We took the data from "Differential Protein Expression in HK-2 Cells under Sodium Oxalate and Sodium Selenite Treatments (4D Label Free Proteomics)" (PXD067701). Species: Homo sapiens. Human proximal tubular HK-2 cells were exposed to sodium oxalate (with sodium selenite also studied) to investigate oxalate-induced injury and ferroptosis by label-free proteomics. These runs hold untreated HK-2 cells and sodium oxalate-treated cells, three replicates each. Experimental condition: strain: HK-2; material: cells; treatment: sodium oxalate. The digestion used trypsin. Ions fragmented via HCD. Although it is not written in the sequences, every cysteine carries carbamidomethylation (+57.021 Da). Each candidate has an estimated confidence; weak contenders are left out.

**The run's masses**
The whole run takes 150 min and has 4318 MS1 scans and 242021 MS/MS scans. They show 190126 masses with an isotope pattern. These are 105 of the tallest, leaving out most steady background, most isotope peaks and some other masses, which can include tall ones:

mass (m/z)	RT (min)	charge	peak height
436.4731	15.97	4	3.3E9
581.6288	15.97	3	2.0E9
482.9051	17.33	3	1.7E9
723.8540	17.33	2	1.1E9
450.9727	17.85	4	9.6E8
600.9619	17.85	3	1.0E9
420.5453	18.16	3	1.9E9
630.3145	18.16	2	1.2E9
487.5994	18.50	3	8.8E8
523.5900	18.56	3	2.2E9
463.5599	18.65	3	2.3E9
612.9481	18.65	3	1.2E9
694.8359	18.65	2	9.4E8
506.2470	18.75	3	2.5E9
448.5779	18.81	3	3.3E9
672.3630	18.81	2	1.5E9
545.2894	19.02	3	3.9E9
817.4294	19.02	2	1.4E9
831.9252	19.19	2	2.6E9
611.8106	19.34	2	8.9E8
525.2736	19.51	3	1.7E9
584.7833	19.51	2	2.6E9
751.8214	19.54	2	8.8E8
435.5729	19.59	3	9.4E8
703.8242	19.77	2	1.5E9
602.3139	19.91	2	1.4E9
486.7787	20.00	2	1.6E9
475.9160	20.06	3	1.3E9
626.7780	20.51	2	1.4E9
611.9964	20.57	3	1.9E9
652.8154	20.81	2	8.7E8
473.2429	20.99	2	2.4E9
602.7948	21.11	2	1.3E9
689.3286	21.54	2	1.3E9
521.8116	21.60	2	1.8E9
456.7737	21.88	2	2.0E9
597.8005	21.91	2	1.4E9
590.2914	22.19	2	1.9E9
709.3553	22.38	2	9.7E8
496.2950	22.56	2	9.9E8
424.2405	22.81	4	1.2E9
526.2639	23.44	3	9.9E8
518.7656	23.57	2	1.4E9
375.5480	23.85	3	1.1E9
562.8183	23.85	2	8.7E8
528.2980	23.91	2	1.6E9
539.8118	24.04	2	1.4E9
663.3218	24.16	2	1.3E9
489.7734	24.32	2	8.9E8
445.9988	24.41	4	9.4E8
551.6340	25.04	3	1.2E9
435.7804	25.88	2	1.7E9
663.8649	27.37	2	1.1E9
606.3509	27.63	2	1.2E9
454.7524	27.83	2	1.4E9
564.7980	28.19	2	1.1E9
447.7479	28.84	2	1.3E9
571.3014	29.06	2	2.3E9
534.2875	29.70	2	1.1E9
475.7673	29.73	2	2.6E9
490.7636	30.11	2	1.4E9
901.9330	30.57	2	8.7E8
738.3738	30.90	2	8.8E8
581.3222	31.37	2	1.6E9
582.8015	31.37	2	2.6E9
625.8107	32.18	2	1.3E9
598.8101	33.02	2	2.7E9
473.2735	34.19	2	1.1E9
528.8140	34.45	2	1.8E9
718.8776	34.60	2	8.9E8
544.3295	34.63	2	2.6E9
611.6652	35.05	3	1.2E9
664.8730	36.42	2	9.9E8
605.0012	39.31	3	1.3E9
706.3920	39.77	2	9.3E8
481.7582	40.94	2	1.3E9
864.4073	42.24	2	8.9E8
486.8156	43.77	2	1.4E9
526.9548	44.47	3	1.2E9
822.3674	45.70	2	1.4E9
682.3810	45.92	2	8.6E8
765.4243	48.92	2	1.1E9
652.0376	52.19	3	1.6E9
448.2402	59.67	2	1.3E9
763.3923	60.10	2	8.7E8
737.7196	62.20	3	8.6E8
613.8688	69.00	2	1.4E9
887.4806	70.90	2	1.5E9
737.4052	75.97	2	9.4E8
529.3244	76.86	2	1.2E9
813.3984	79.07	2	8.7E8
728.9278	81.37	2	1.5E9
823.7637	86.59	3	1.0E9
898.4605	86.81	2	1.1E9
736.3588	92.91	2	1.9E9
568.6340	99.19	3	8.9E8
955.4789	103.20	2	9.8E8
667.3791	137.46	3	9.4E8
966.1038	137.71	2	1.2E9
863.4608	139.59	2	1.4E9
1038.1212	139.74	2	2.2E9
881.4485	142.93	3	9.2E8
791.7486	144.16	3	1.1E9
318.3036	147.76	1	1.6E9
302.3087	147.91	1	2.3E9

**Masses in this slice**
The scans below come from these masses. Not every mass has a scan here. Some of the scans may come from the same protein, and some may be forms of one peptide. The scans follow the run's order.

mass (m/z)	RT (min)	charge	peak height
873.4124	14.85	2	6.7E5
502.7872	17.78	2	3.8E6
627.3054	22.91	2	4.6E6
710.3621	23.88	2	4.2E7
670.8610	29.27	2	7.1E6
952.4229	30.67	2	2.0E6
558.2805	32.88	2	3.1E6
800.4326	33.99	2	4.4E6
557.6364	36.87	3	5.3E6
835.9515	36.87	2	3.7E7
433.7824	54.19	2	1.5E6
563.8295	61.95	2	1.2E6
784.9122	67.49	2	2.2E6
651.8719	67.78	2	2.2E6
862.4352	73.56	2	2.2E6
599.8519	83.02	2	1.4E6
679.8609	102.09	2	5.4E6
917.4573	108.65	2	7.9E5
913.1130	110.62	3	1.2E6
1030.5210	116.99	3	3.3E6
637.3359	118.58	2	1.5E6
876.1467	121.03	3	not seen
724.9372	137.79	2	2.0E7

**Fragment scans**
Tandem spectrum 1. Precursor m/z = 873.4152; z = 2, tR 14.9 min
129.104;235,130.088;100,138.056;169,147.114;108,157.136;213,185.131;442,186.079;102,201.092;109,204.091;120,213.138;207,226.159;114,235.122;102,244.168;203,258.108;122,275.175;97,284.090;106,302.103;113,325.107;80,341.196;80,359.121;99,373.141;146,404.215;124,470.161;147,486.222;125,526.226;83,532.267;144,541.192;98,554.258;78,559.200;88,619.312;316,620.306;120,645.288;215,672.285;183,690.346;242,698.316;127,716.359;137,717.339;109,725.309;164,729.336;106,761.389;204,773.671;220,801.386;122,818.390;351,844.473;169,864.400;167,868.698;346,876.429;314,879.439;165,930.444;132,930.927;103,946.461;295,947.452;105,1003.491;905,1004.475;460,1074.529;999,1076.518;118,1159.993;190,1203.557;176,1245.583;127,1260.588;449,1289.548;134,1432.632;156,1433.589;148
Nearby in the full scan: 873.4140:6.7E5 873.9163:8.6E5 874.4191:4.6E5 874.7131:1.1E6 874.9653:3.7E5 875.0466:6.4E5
Possible identities:
* LAEGDGEAGAGGAASQEQK (prob. 99%)
Protein: Ras-responsive element-binding protein 1 (RREB1, Q92766)
Interpreted peaks:
147.11: y1
275.18: y2
404.22: y3
532.27: y4
619.31: y5
690.35: y6
761.39: y7
818.39: y8
946.46: y10
1003.49: y11
1074.53: y12
1203.56: y13
1260.59: y14
1432.63: y16
185.13: b2
486.22: b5
672.29: b7
129.10: y1-H2O
130.09: y1-NH3
801.39: y8-NH3
725.31: b8-H2O
157.14: a2
864.40: p-H2O++
258.11: int. QE
284.09: int. EGD-H2O
302.10: int. EGD
359.12: int. EGDG

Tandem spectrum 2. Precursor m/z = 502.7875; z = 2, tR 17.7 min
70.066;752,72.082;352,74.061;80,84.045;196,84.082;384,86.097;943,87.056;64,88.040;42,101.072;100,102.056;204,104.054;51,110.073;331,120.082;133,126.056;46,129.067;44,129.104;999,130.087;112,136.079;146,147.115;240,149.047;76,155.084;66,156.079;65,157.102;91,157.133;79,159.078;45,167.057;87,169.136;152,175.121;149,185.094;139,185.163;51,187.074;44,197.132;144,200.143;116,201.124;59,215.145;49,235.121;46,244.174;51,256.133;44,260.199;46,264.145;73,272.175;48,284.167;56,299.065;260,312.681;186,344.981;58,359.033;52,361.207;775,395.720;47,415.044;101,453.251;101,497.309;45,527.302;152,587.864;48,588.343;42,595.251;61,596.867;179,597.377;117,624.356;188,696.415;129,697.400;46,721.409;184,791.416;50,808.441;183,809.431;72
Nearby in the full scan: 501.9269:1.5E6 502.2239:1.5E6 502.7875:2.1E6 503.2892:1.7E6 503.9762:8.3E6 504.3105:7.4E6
Possible identities:
* VPSPPPASPR (prob. 99%)
Protein: Serine protease HTRA2, mitochondrial (HTRA2, O43464)
Interpreted peaks:
175.12: y1
272.18: y2
527.30: y5
624.36: y6
312.68: y6++
721.41: y7
361.21: y7++
808.44: y8
453.25: y9++
197.13: b2
284.17: b3
791.42: y8-NH3
395.72: y8-H2O++
169.14: a2
256.13: int. PAS
70.07: P immonium
72.08: V immonium

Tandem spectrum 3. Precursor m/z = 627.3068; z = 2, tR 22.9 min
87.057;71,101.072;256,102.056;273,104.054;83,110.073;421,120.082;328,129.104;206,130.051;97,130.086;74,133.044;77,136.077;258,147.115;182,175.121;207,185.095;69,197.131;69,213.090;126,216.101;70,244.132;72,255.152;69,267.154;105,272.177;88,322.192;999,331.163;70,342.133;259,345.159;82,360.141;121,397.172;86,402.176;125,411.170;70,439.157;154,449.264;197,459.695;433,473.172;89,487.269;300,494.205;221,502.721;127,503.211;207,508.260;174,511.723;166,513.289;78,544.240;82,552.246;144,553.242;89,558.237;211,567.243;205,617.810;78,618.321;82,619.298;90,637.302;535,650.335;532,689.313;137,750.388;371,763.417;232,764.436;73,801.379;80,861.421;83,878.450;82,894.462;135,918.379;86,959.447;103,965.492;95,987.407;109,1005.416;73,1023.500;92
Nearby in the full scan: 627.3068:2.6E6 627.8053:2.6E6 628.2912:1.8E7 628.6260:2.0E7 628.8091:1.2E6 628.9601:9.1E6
Possible identities:
* ETEMLYGSAPR (prob. 99%)
Protein: Protein regulator of cytokinesis 1 (PRC1, O43663)
Interpreted peaks:
175.12: y1
272.18: y2
487.27: y5
650.34: y6
763.42: y7
894.46: y8
1023.50: y9
360.14: b3
255.15: y2-NH3
213.09: b2-H2O
342.13: b3-H2O
473.17: b4-H2O
102.06: a1
216.10: int. GSA
104.05: M immonium
136.08: Y immonium

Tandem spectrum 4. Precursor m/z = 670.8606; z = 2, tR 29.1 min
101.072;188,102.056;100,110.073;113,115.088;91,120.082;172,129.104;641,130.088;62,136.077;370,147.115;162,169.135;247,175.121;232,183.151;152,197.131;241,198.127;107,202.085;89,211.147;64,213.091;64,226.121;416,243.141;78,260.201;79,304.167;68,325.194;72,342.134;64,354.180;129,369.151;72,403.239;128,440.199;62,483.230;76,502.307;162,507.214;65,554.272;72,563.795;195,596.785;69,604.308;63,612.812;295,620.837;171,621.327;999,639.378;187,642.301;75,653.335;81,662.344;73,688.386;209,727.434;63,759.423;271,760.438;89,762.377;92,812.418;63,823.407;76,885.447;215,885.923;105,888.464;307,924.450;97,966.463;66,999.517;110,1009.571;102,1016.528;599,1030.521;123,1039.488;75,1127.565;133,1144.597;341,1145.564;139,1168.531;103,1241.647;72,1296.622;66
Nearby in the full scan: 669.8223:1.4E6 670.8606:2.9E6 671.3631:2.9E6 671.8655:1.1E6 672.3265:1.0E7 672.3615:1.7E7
Possible identities:
* VPQQEAWVVER (prob. 99%)
Protein: Stomatin-like protein 2, mitochondrial (STOML2, Q9UJZ1)
Interpreted peaks:
175.12: y1
304.17: y2
403.24: y3
502.31: y4
688.39: y5
759.42: y6
888.46: y7
1016.53: y8
1144.60: y9
1241.65: y10
621.33: y10++
197.13: b2
325.19: b3
653.34: b6
999.52: y8-NH3
1127.57: y9-NH3
563.80: y9-H2O++
612.81: y10-NH3++
169.14: a2
662.34: p-NH3++
198.13: int. PQ-CO
226.12: int. PQ
354.18: int. PQQ
483.23: int. PQQE
101.07: Q immonium
102.06: E immonium

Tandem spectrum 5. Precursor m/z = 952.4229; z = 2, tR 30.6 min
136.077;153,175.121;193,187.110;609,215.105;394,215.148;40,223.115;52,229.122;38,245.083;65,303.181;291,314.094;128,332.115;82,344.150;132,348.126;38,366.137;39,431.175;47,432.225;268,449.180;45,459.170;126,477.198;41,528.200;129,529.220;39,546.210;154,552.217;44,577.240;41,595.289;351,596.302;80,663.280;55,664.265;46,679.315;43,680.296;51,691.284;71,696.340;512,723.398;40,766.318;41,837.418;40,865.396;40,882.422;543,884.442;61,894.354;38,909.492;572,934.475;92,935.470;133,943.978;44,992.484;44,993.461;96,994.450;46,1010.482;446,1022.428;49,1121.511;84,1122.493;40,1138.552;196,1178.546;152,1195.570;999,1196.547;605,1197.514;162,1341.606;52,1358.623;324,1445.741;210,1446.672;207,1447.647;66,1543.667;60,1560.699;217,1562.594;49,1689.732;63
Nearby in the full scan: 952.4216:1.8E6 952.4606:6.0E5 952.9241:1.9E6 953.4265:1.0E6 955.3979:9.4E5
Possible identities:
* DVEDSYGQQWTYEQR (prob. 99%)
Protein: Sodium/potassium-transporting ATPase subunit alpha-1 (ATP1A1, P05023)
Interpreted peaks:
175.12: y1
303.18: y2
432.23: y3
595.29: y4
696.34: y5
882.42: y6
1010.48: y7
1138.55: y8
1195.57: y9
1358.62: y10
1560.70: y12
1689.73: y13
215.11: b2
344.15: b3
546.21: b5
894.35: b8
1022.43: b9
679.32: y5-NH3
865.40: y6-NH3
993.46: y7-NH3
1121.51: y8-NH3
1178.55: y9-NH3
1341.61: y10-NH3
1543.67: y12-NH3
528.20: b5-H2O
187.11: a2
229.12: int. VE
332.12: int. EDS
136.08: Y immonium

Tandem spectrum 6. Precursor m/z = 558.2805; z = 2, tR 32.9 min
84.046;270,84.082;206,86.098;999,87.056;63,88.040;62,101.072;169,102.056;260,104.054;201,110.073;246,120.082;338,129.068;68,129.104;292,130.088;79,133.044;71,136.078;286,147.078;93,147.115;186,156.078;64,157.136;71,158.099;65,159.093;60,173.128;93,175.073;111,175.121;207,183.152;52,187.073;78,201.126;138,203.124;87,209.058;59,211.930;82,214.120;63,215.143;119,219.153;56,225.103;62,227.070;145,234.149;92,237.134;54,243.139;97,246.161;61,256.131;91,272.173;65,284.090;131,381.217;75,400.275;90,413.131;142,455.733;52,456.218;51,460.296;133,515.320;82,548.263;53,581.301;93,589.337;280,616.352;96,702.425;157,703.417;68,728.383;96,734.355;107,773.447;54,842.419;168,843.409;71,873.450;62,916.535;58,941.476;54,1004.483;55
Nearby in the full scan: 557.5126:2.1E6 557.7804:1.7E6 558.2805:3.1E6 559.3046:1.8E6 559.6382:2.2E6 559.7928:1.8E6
Possible identities:
* SSVNFAEFSK (prob. 90%)
Protein: High mobility group protein B2 (HMGB2, P26583)
Interpreted peaks:
147.12: y1
234.15: y2
381.22: y3
581.30: y5
728.38: y6
842.42: y7
941.48: y8
175.07: b2
129.10: y1-H2O
130.09: y1-NH3
256.13: b3-H2O
147.08: a2
84.05: E-H2O immonium
84.08: K-NH3 immonium
87.06: N immonium
102.06: E immonium
120.08: F immonium

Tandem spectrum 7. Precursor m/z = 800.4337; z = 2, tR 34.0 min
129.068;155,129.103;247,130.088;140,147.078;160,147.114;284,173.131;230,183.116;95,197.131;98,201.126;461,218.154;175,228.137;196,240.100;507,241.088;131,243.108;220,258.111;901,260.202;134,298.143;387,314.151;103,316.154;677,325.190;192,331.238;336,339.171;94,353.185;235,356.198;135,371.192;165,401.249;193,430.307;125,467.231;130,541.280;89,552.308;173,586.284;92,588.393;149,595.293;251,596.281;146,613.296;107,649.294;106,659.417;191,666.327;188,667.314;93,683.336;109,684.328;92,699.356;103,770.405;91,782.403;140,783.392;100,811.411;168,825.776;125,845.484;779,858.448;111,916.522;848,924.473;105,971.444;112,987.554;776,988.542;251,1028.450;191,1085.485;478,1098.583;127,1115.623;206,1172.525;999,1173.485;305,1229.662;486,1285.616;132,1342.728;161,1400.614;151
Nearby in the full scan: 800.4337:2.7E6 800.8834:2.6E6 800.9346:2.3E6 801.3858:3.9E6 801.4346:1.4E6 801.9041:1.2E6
Possible identities:
* EQINQAAGEASAVLAK (prob. 99%)
Protein: Stomatin-like protein 2, mitochondrial (STOML2, Q9UJZ1)
Interpreted peaks:
147.11: y1
218.15: y2
331.24: y3
430.31: y4
659.42: y7
845.48: y9
916.52: y10
987.55: y11
1115.62: y12
1229.66: y13
1342.73: y14
258.11: b2
371.19: b3
613.30: b5
684.33: b6
129.10: y1-H2O
130.09: y1-NH3
201.13: y2-NH3
1098.58: y12-NH3
240.10: b2-H2O
241.09: b2-NH3
353.19: b3-H2O
467.23: b4-H2O
595.29: b5-H2O
596.28: b5-NH3
666.33: b6-H2O
667.31: b6-NH3
129.07: int. AG
228.14: int. IN
314.15: int. NQA
356.20: int. QIN

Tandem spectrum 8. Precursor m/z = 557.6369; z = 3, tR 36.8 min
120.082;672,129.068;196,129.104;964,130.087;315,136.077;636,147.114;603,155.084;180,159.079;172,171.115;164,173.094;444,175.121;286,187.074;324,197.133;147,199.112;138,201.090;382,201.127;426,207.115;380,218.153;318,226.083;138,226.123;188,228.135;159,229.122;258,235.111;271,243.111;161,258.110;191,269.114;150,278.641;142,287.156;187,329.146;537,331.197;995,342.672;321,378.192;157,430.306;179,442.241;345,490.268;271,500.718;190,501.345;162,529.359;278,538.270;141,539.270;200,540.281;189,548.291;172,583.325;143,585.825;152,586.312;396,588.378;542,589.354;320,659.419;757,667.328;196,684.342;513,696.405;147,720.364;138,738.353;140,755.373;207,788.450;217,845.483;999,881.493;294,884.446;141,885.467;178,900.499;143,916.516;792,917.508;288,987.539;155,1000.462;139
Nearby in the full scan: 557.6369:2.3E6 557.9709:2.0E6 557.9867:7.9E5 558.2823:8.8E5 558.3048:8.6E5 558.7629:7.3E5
Compared with scan 7, this peptide measures about 71.04 Da heavier. Shared peaks include that scan's y1, y2, y4, y7, y9, y10 and y11. Moved by the same mass: scan 7's b2 to 329.15 (b3 here), b5 to 684.34 (b6 here), b6 to 755.37 (b7 here).
Possible identities:
* AEQINQAAGEASAVLAK (prob. 99%)
Protein: Stomatin-like protein 2, mitochondrial (STOML2, Q9UJZ1)
Interpreted peaks:
147.11: y1
218.15: y2
430.31: y4
501.35: y5
588.38: y6
659.42: y7
788.45: y8
845.48: y9
916.52: y10
987.54: y11
201.09: b2
329.15: b3
442.24: b4
684.34: b6
755.37: b7
129.10: y1-H2O
130.09: y1-NH3
201.13: y2-NH3
538.27: b5-H2O
738.35: b7-NH3
173.09: a2
258.11: int. AGE

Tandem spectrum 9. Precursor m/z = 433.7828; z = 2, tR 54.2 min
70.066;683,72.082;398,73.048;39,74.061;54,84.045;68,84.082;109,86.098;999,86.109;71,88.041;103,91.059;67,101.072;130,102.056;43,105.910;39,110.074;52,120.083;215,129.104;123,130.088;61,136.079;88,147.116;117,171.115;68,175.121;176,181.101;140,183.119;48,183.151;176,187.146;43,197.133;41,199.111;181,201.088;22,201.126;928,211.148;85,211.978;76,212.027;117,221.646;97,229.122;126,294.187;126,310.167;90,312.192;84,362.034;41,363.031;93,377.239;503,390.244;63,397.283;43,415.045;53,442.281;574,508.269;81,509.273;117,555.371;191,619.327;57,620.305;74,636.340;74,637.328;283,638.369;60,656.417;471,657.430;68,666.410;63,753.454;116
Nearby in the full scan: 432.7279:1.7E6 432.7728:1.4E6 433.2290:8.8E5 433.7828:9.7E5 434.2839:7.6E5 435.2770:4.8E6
Possible identities:
* LPTLPLGR (prob. 95%)
Protein: Serine protease HTRA2, mitochondrial (HTRA2, O43464)
Interpreted peaks:
175.12: y1
442.28: y4
221.65: y4++
555.37: y5
656.42: y6
753.45: y7
377.24: y7++
211.15: b2
312.19: b3
294.19: b3-H2O
183.15: a2
171.12: int. LG
181.10: int. PT-H2O
199.11: int. PT
70.07: P immonium
74.06: T immonium
86.10: L/I immonium

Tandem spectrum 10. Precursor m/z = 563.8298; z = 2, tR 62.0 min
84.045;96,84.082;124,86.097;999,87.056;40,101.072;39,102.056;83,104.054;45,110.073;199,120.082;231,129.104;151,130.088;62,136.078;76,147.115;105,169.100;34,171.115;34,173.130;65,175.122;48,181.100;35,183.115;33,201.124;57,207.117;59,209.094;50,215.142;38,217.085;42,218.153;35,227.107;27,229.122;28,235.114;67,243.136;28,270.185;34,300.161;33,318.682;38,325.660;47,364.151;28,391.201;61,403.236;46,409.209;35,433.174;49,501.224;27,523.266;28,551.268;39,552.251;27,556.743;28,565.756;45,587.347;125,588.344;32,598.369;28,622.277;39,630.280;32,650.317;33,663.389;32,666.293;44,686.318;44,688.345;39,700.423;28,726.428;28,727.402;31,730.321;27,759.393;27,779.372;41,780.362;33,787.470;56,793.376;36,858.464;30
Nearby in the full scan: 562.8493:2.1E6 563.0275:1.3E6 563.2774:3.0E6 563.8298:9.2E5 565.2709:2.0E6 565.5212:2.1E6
Possible identities:
* EPLSLPELTK (prob. 80%)
Protein: Gem-associated protein 5 (GEMIN5, Q8TEQ6), if the peptide is right
Interpreted peaks:
147.12: y1
587.35: y5
700.42: y6
787.47: y7
227.11: b2
129.10: y1-H2O
130.09: y1-NH3
209.09: b2-H2O
409.21: b4-H2O
102.06: a1
84.05: E-H2O immonium
84.08: K-NH3 immonium
86.10: L/I immonium

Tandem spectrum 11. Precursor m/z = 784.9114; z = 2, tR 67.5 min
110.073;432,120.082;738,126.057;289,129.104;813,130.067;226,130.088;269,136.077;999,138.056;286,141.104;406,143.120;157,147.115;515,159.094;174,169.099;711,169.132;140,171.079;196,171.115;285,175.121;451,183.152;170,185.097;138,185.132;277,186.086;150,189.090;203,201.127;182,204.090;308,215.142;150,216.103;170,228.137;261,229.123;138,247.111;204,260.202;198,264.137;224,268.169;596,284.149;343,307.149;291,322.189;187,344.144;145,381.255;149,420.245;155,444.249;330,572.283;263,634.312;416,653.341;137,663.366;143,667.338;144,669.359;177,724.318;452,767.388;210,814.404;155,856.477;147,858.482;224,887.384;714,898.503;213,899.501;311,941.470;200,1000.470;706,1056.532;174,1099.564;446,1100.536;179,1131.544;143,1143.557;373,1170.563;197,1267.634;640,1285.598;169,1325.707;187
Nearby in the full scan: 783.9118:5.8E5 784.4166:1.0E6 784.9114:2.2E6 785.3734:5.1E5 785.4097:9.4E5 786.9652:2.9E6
Possible identities:
* STLPAVLYSCGICK (prob. 90%)
Protein: PHD finger protein 14 (PHF14, O94880)
Interpreted peaks:
147.12: y1
307.15: y2
724.32: y6
887.38: y7
1000.47: y8
1170.56: y10
1267.63: y11
634.31: y11++
189.09: b2
129.10: y1-H2O
130.09: y1-NH3
171.08: b2-H2O
1131.54: b11-H2O
268.17: int. PAV
381.26: int. LPAV
136.08: Y immonium

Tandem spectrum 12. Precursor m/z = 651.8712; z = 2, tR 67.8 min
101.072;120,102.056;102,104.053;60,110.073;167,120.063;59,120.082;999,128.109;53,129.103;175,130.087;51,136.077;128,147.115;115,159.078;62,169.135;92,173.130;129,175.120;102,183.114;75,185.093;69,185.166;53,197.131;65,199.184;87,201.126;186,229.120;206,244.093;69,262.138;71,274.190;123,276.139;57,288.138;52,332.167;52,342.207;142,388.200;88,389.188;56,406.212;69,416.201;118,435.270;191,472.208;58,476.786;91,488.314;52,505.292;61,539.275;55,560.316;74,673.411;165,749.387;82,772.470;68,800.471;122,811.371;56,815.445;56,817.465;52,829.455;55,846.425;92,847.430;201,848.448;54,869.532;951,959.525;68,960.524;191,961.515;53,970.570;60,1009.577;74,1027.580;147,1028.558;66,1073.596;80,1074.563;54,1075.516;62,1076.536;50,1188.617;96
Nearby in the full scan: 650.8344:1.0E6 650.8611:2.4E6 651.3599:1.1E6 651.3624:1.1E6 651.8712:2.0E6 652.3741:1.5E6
Possible identities:
* GAFGTPVINLGTR (prob. 99%)
Protein: Bifunctional UDP-N-acetylglucosamine 2-epimerase/N-acetylmannosamine kinase (GNE, Q9Y223)
Interpreted peaks:
175.12: y1
560.32: y5
673.41: y6
772.47: y7
869.53: y8
435.27: y8++
970.57: y9
1027.58: y10
276.14: b3
476.79: y9-H2O++
1009.58: y10-H2O
505.29: y10-H2O++
416.20: b5-H2O
101.07: a2
159.08: int. GT
169.14: int. PV-CO
197.13: int. PV
120.08: F immonium

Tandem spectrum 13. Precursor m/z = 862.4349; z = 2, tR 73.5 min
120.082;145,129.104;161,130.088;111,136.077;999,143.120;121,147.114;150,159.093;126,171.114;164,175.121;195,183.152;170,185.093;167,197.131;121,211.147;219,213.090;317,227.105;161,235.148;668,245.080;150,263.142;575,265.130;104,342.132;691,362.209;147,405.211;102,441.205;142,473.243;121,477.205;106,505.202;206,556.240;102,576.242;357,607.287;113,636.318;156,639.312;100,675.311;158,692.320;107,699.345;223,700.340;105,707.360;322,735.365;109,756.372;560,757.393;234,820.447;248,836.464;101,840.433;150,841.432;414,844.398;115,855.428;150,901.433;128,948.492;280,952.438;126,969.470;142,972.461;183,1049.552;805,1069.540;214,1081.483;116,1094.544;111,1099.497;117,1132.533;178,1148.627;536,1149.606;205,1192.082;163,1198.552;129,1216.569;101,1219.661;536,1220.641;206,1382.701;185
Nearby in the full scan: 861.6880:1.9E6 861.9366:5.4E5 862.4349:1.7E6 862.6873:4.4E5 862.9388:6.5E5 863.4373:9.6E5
Possible identities:
* DPEYAVTQLAQTTMR (prob. 99%)
Protein: Stomatin-like protein 2, mitochondrial (STOML2, Q9UJZ1)
Interpreted peaks:
175.12: y1
636.32: y5
707.36: y6
820.45: y7
948.49: y8
1049.55: y9
1148.63: y10
1219.66: y11
1382.70: y12
756.37: y13++
213.09: b2
342.13: b3
505.20: b4
576.24: b5
675.31: b6
1216.57: b11
185.09: a2
477.21: a4
143.12: int. AV-CO
171.11: int. AV
227.11: int. PE
136.08: Y immonium

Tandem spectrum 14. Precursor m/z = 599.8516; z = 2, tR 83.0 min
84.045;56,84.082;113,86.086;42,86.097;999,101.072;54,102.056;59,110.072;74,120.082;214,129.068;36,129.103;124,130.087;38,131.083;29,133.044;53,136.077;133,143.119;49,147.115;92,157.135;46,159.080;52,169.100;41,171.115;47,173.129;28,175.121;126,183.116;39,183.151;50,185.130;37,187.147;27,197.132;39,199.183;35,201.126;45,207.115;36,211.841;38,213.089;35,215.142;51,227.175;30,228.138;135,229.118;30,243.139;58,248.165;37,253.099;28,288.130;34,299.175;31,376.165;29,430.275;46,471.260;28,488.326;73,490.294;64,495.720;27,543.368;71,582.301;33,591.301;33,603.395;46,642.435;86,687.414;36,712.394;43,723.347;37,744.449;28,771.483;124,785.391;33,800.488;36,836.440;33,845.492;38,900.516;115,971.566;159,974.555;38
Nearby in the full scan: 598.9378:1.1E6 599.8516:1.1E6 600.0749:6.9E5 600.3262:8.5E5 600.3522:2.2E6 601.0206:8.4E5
Possible identities:
* GAVAEEVLAAIR (prob. 99%)
Protein: ATP-dependent translocase ABCB1 (ABCB1, P08183)
Interpreted peaks:
175.12: y1
430.28: y4
543.37: y5
642.44: y6
771.48: y7
900.52: y8
971.57: y9
129.07: b2
228.14: b3
299.18: b4
101.07: a2
143.12: int. AV-CO
157.14: int. LA-CO
171.12: int. AV
185.13: int. LA
84.05: E-H2O immonium
86.10: L/I immonium
102.06: E immonium

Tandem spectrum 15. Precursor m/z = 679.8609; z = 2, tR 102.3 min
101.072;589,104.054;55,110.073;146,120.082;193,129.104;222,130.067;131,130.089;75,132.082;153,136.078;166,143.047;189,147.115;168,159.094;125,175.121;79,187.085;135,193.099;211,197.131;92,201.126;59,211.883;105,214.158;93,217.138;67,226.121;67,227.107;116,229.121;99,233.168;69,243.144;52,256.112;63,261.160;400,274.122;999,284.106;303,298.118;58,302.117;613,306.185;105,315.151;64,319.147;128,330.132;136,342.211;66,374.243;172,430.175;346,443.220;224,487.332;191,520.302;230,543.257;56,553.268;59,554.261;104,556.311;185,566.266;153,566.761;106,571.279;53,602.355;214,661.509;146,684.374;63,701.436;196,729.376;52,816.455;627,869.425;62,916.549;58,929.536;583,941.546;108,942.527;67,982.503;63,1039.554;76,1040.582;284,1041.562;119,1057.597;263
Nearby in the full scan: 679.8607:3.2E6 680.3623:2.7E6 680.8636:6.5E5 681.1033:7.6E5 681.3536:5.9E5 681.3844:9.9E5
Possible identities:
* DWQIDVDLLNK (prob. 99%)
Protein: 26S proteasome non-ATPase regulatory subunit 6 (PSMD6, Q15008)
Interpreted peaks:
147.12: y1
261.16: y2
374.24: y3
487.33: y4
602.36: y5
701.44: y6
816.46: y7
929.54: y8
1057.60: y9
302.12: b2
430.18: b3
543.26: b4
129.10: y1-H2O
130.09: y1-NH3
342.21: y6-H2O++
1040.58: y9-NH3
520.30: y9-H2O++
284.11: b2-H2O
274.12: a2
201.13: int. ID-CO
229.12: int. ID
330.13: int. DVD
443.22: int. IDVD
101.07: Q immonium
159.09: W immonium

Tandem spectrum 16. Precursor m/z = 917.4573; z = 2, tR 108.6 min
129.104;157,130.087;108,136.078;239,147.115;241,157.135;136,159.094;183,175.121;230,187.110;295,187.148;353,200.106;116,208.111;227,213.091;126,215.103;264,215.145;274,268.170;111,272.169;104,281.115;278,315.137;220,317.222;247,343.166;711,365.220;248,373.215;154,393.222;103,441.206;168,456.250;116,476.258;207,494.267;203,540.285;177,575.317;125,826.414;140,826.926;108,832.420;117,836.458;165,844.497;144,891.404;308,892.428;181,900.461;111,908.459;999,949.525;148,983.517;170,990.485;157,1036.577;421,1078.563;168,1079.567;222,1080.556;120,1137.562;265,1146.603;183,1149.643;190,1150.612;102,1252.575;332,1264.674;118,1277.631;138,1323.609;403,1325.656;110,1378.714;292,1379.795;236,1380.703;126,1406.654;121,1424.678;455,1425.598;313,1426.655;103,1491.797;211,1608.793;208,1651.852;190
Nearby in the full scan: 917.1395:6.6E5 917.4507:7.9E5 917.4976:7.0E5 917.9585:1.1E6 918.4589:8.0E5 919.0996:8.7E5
Possible identities:
* QPALTADFVNYYFER (prob. 90%)
Protein: PHD finger protein 14 (PHF14, O94880)
Interpreted peaks:
175.12: y1
891.40: y6
990.49: y7
1137.56: y8
1252.58: y9
1323.61: y10
1424.68: y11
1608.79: y13
1406.65: y11-H2O
208.11: b2-H2O
393.22: b4-NH3
494.27: b5-NH3
826.41: b8-H2O
908.46: p-H2O++
136.08: Y immonium

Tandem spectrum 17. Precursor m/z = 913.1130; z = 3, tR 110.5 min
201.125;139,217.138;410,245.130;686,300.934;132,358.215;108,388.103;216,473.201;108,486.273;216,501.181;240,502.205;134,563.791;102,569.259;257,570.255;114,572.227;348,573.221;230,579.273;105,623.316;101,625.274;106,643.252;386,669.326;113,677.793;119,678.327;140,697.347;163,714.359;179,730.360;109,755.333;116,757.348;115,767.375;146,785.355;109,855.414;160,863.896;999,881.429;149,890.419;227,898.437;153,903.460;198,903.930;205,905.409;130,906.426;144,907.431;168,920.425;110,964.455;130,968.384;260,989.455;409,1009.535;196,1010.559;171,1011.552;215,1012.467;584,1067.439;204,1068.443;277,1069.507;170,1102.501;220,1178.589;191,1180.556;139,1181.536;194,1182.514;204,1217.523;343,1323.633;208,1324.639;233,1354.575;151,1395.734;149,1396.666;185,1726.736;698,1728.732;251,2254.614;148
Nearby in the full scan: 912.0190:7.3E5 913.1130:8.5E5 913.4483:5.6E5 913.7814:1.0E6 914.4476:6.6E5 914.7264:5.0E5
Possible identities:
* PFIQNNPSIPAGFHDLGFTDFSCR (prob. 99%)
Protein: Ras-responsive element-binding protein 1 (RREB1, Q92766)
Interpreted peaks:
569.26: y4
1102.50: y9
1217.52: y10
1354.58: y11
677.79: y11++
1726.74: y15
863.90: y15++
920.43: y16++
1012.47: y18++
1069.51: y19++
245.13: b2
358.22: b3
486.27: b4
714.36: b6
898.44: b8
903.46: b17++
1181.54: y21-H2O++
881.43: b8-NH3
907.43: p-NH3+++
201.13: int. SI
625.27: int. PAGFHD

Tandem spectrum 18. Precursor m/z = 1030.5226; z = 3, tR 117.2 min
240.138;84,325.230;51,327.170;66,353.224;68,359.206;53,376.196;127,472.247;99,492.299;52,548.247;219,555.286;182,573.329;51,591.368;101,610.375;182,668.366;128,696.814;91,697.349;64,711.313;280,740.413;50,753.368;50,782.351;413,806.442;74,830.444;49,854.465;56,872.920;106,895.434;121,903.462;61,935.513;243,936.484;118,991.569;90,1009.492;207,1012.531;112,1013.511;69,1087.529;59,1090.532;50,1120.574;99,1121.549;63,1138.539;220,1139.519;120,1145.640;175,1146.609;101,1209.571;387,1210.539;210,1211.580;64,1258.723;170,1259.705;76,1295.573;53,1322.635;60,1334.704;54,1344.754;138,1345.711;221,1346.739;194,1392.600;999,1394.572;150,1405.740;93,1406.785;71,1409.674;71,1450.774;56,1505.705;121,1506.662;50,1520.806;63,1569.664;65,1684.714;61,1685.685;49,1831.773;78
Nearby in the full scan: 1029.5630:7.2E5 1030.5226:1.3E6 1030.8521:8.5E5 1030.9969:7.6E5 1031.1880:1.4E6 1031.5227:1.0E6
Possible identities:
* AHLGIVSQEPILFDCSIAENIAYGDNSR (prob. 99%)
Protein: ATP-dependent translocase ABCB1 (ABCB1, P08183)
Interpreted peaks:
376.20: y3
548.25: y5
711.31: y6
782.35: y7
895.43: y8
1009.49: y9
1138.54: y10
1209.57: y11
1322.64: y12
1409.67: y13
1684.71: y15
1831.77: y16
492.30: b5
591.37: b6
806.44: b8
935.51: b9
1145.64: b11
573.33: b11++
1258.72: b12
1520.81: b14
696.81: y13-NH3++

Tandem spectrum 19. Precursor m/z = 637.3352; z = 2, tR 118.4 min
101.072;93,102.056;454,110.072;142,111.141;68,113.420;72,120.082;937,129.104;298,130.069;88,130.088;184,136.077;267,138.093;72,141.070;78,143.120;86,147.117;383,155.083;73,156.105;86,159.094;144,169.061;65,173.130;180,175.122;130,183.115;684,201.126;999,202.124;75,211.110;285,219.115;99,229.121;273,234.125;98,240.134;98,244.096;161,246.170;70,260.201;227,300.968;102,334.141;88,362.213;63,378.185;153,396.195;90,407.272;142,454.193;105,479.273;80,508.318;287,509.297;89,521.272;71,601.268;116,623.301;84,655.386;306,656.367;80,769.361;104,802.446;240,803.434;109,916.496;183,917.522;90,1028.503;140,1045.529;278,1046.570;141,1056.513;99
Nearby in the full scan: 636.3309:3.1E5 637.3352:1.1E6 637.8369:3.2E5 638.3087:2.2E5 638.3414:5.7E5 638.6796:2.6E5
Possible identities:
* EVENFFTFLK (prob. 99%)
Protein: Calcium uptake protein 1, mitochondrial (MICU1, Q9BPX6)
Interpreted peaks:
147.12: y1
260.20: y2
407.27: y3
508.32: y4
655.39: y5
802.45: y6
916.50: y7
1045.53: y8
229.12: b2
129.10: y1-H2O
130.09: y1-NH3
1028.50: y8-NH3
211.11: b2-H2O
454.19: b4-H2O
601.27: b5-H2O
102.06: a1
201.13: a2
244.10: int. EN
362.21: int. TFL
378.19: int. FFT-H2O
396.20: int. FFT
120.08: F immonium

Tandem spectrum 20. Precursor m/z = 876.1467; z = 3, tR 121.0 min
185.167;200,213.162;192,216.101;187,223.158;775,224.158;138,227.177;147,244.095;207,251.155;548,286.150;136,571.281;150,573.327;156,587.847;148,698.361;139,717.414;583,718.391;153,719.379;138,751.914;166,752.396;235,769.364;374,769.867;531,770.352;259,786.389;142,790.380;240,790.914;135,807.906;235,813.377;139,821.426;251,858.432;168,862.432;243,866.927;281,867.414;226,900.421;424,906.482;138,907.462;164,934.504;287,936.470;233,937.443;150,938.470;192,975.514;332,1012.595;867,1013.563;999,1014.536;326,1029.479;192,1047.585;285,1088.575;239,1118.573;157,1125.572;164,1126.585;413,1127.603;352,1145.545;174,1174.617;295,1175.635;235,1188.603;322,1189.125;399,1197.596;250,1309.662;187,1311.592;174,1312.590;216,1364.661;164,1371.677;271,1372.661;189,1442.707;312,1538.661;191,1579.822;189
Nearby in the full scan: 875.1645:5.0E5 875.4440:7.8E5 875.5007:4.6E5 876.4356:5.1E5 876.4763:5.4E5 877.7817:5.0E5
Possible identities:
* HISCPLLILHAEDDPVVPFQLGR (prob. 90%)
Protein: Lysophosphatidylserine lipase ABHD12 (ABHD12, Q8N2K0)
Interpreted peaks:
717.41: y6
1012.60: y9
1127.60: y10
1371.68: y12
1442.71: y13
790.38: y14++
1188.60: y21++
251.16: b2
821.43: b7
934.50: b8
1047.59: b9
807.91: b14++
1189.13: b21-H2O++
223.16: a2

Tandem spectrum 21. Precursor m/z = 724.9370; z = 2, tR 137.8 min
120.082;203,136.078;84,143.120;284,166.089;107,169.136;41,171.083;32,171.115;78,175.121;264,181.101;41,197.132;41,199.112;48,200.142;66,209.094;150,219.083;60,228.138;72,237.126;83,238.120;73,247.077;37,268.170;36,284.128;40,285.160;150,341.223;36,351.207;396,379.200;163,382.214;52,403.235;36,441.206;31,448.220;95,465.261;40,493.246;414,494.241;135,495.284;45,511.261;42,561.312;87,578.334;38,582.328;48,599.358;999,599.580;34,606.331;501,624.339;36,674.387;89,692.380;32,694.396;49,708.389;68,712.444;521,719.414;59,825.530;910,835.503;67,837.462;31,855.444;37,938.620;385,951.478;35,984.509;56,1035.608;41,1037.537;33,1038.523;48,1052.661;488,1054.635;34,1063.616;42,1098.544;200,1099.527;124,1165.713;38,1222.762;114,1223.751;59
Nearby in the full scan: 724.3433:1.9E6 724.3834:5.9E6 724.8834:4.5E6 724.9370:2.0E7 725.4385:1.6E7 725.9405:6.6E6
Possible identities:
* EPGLNILIPVLDR (prob. 99%)
Protein: Stomatin-like protein 2, mitochondrial (STOML2, Q9UJZ1)
Interpreted peaks:
175.12: y1
403.24: y3
599.36: y5
712.44: y6
825.53: y7
938.62: y8
1052.66: y9
1222.76: y11
284.13: b3
511.26: b5
624.34: b6
582.33: y5-NH3
209.09: b2-H2O
379.20: b4-H2O
493.25: b5-H2O
606.33: b6-H2O
719.41: b7-H2O
199.11: a2
143.12: int. GL-CO
169.14: int. PV-CO
171.12: int. GL
197.13: int. PV
200.14: int. LN-CO
228.14: int. LN
268.17: int. PGL
285.16: int. GLN
341.22: int. LNI
382.21: int. PGLN

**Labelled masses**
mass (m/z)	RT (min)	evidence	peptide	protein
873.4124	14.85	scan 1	LAEGDGEAGAGGAASQEQK	RREB1
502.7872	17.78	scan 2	VPSPPPASPR	HTRA2
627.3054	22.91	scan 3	ETEMLYGSAPR	PRC1
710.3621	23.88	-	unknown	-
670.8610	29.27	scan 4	VPQQEAWVVER	STOML2
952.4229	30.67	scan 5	DVEDSYGQQWTYEQR	ATP1A1
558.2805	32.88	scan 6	SSVNFAEFSK	HMGB2
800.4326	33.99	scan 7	EQINQAAGEASAVLAK	STOML2
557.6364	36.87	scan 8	AEQINQAAGEASAVLAK	STOML2
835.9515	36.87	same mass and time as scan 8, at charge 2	AEQINQAAGEASAVLAK	STOML2
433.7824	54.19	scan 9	LPTLPLGR	HTRA2
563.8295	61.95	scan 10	EPLSLPELTK (uncertain)	GEMIN5, if the peptide is right
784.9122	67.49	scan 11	STLPAVLYSCGICK	PHF14
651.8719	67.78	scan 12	GAFGTPVINLGTR	GNE
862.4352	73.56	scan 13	DPEYAVTQLAQTTMR	STOML2
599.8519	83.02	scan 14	GAVAEEVLAAIR	ABCB1
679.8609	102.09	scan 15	DWQIDVDLLNK	PSMD6
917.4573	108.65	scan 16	QPALTADFVNYYFER	PHF14
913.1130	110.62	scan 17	PFIQNNPSIPAGFHDLGFTDFSCR	RREB1
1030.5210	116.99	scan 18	AHLGIVSQEPILFDCSIAENIAYGDNSR	ABCB1
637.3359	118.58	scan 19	EVENFFTFLK	MICU1
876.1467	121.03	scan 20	HISCPLLILHAEDDPVVPFQLGR	ABHD12
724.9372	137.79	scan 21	EPGLNILIPVLDR	STOML2

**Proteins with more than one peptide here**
- Scans 1 and 17: 2 peptides of Ras-responsive element-binding protein 1 (RREB1, Q92766). These scans cover residues 269-292 and 1374-1392 of its 1687 residues.
- Scans 2 and 9: 2 peptides of Serine protease HTRA2, mitochondrial (HTRA2, O43464). These scans cover residues 135-144 and 240-247 of its 458 residues.
- Scans 4, 7, 8, 13 and 21: 5 peptides of Stomatin-like protein 2, mitochondrial (STOML2, Q9UJZ1). These scans cover residues 41-51, 60-72, 121-135 and 234-250 of its 356 residues.
- Scans 11 and 16: 2 peptides of PHD finger protein 14 (PHF14, O94880). These scans cover residues 612-626 and 719-732 of its 948 residues.
- Scans 14 and 18: 2 peptides of ATP-dependent translocase ABCB1 (ABCB1, P08183). These scans cover residues 251-262 and 1111-1138 of its 1280 residues.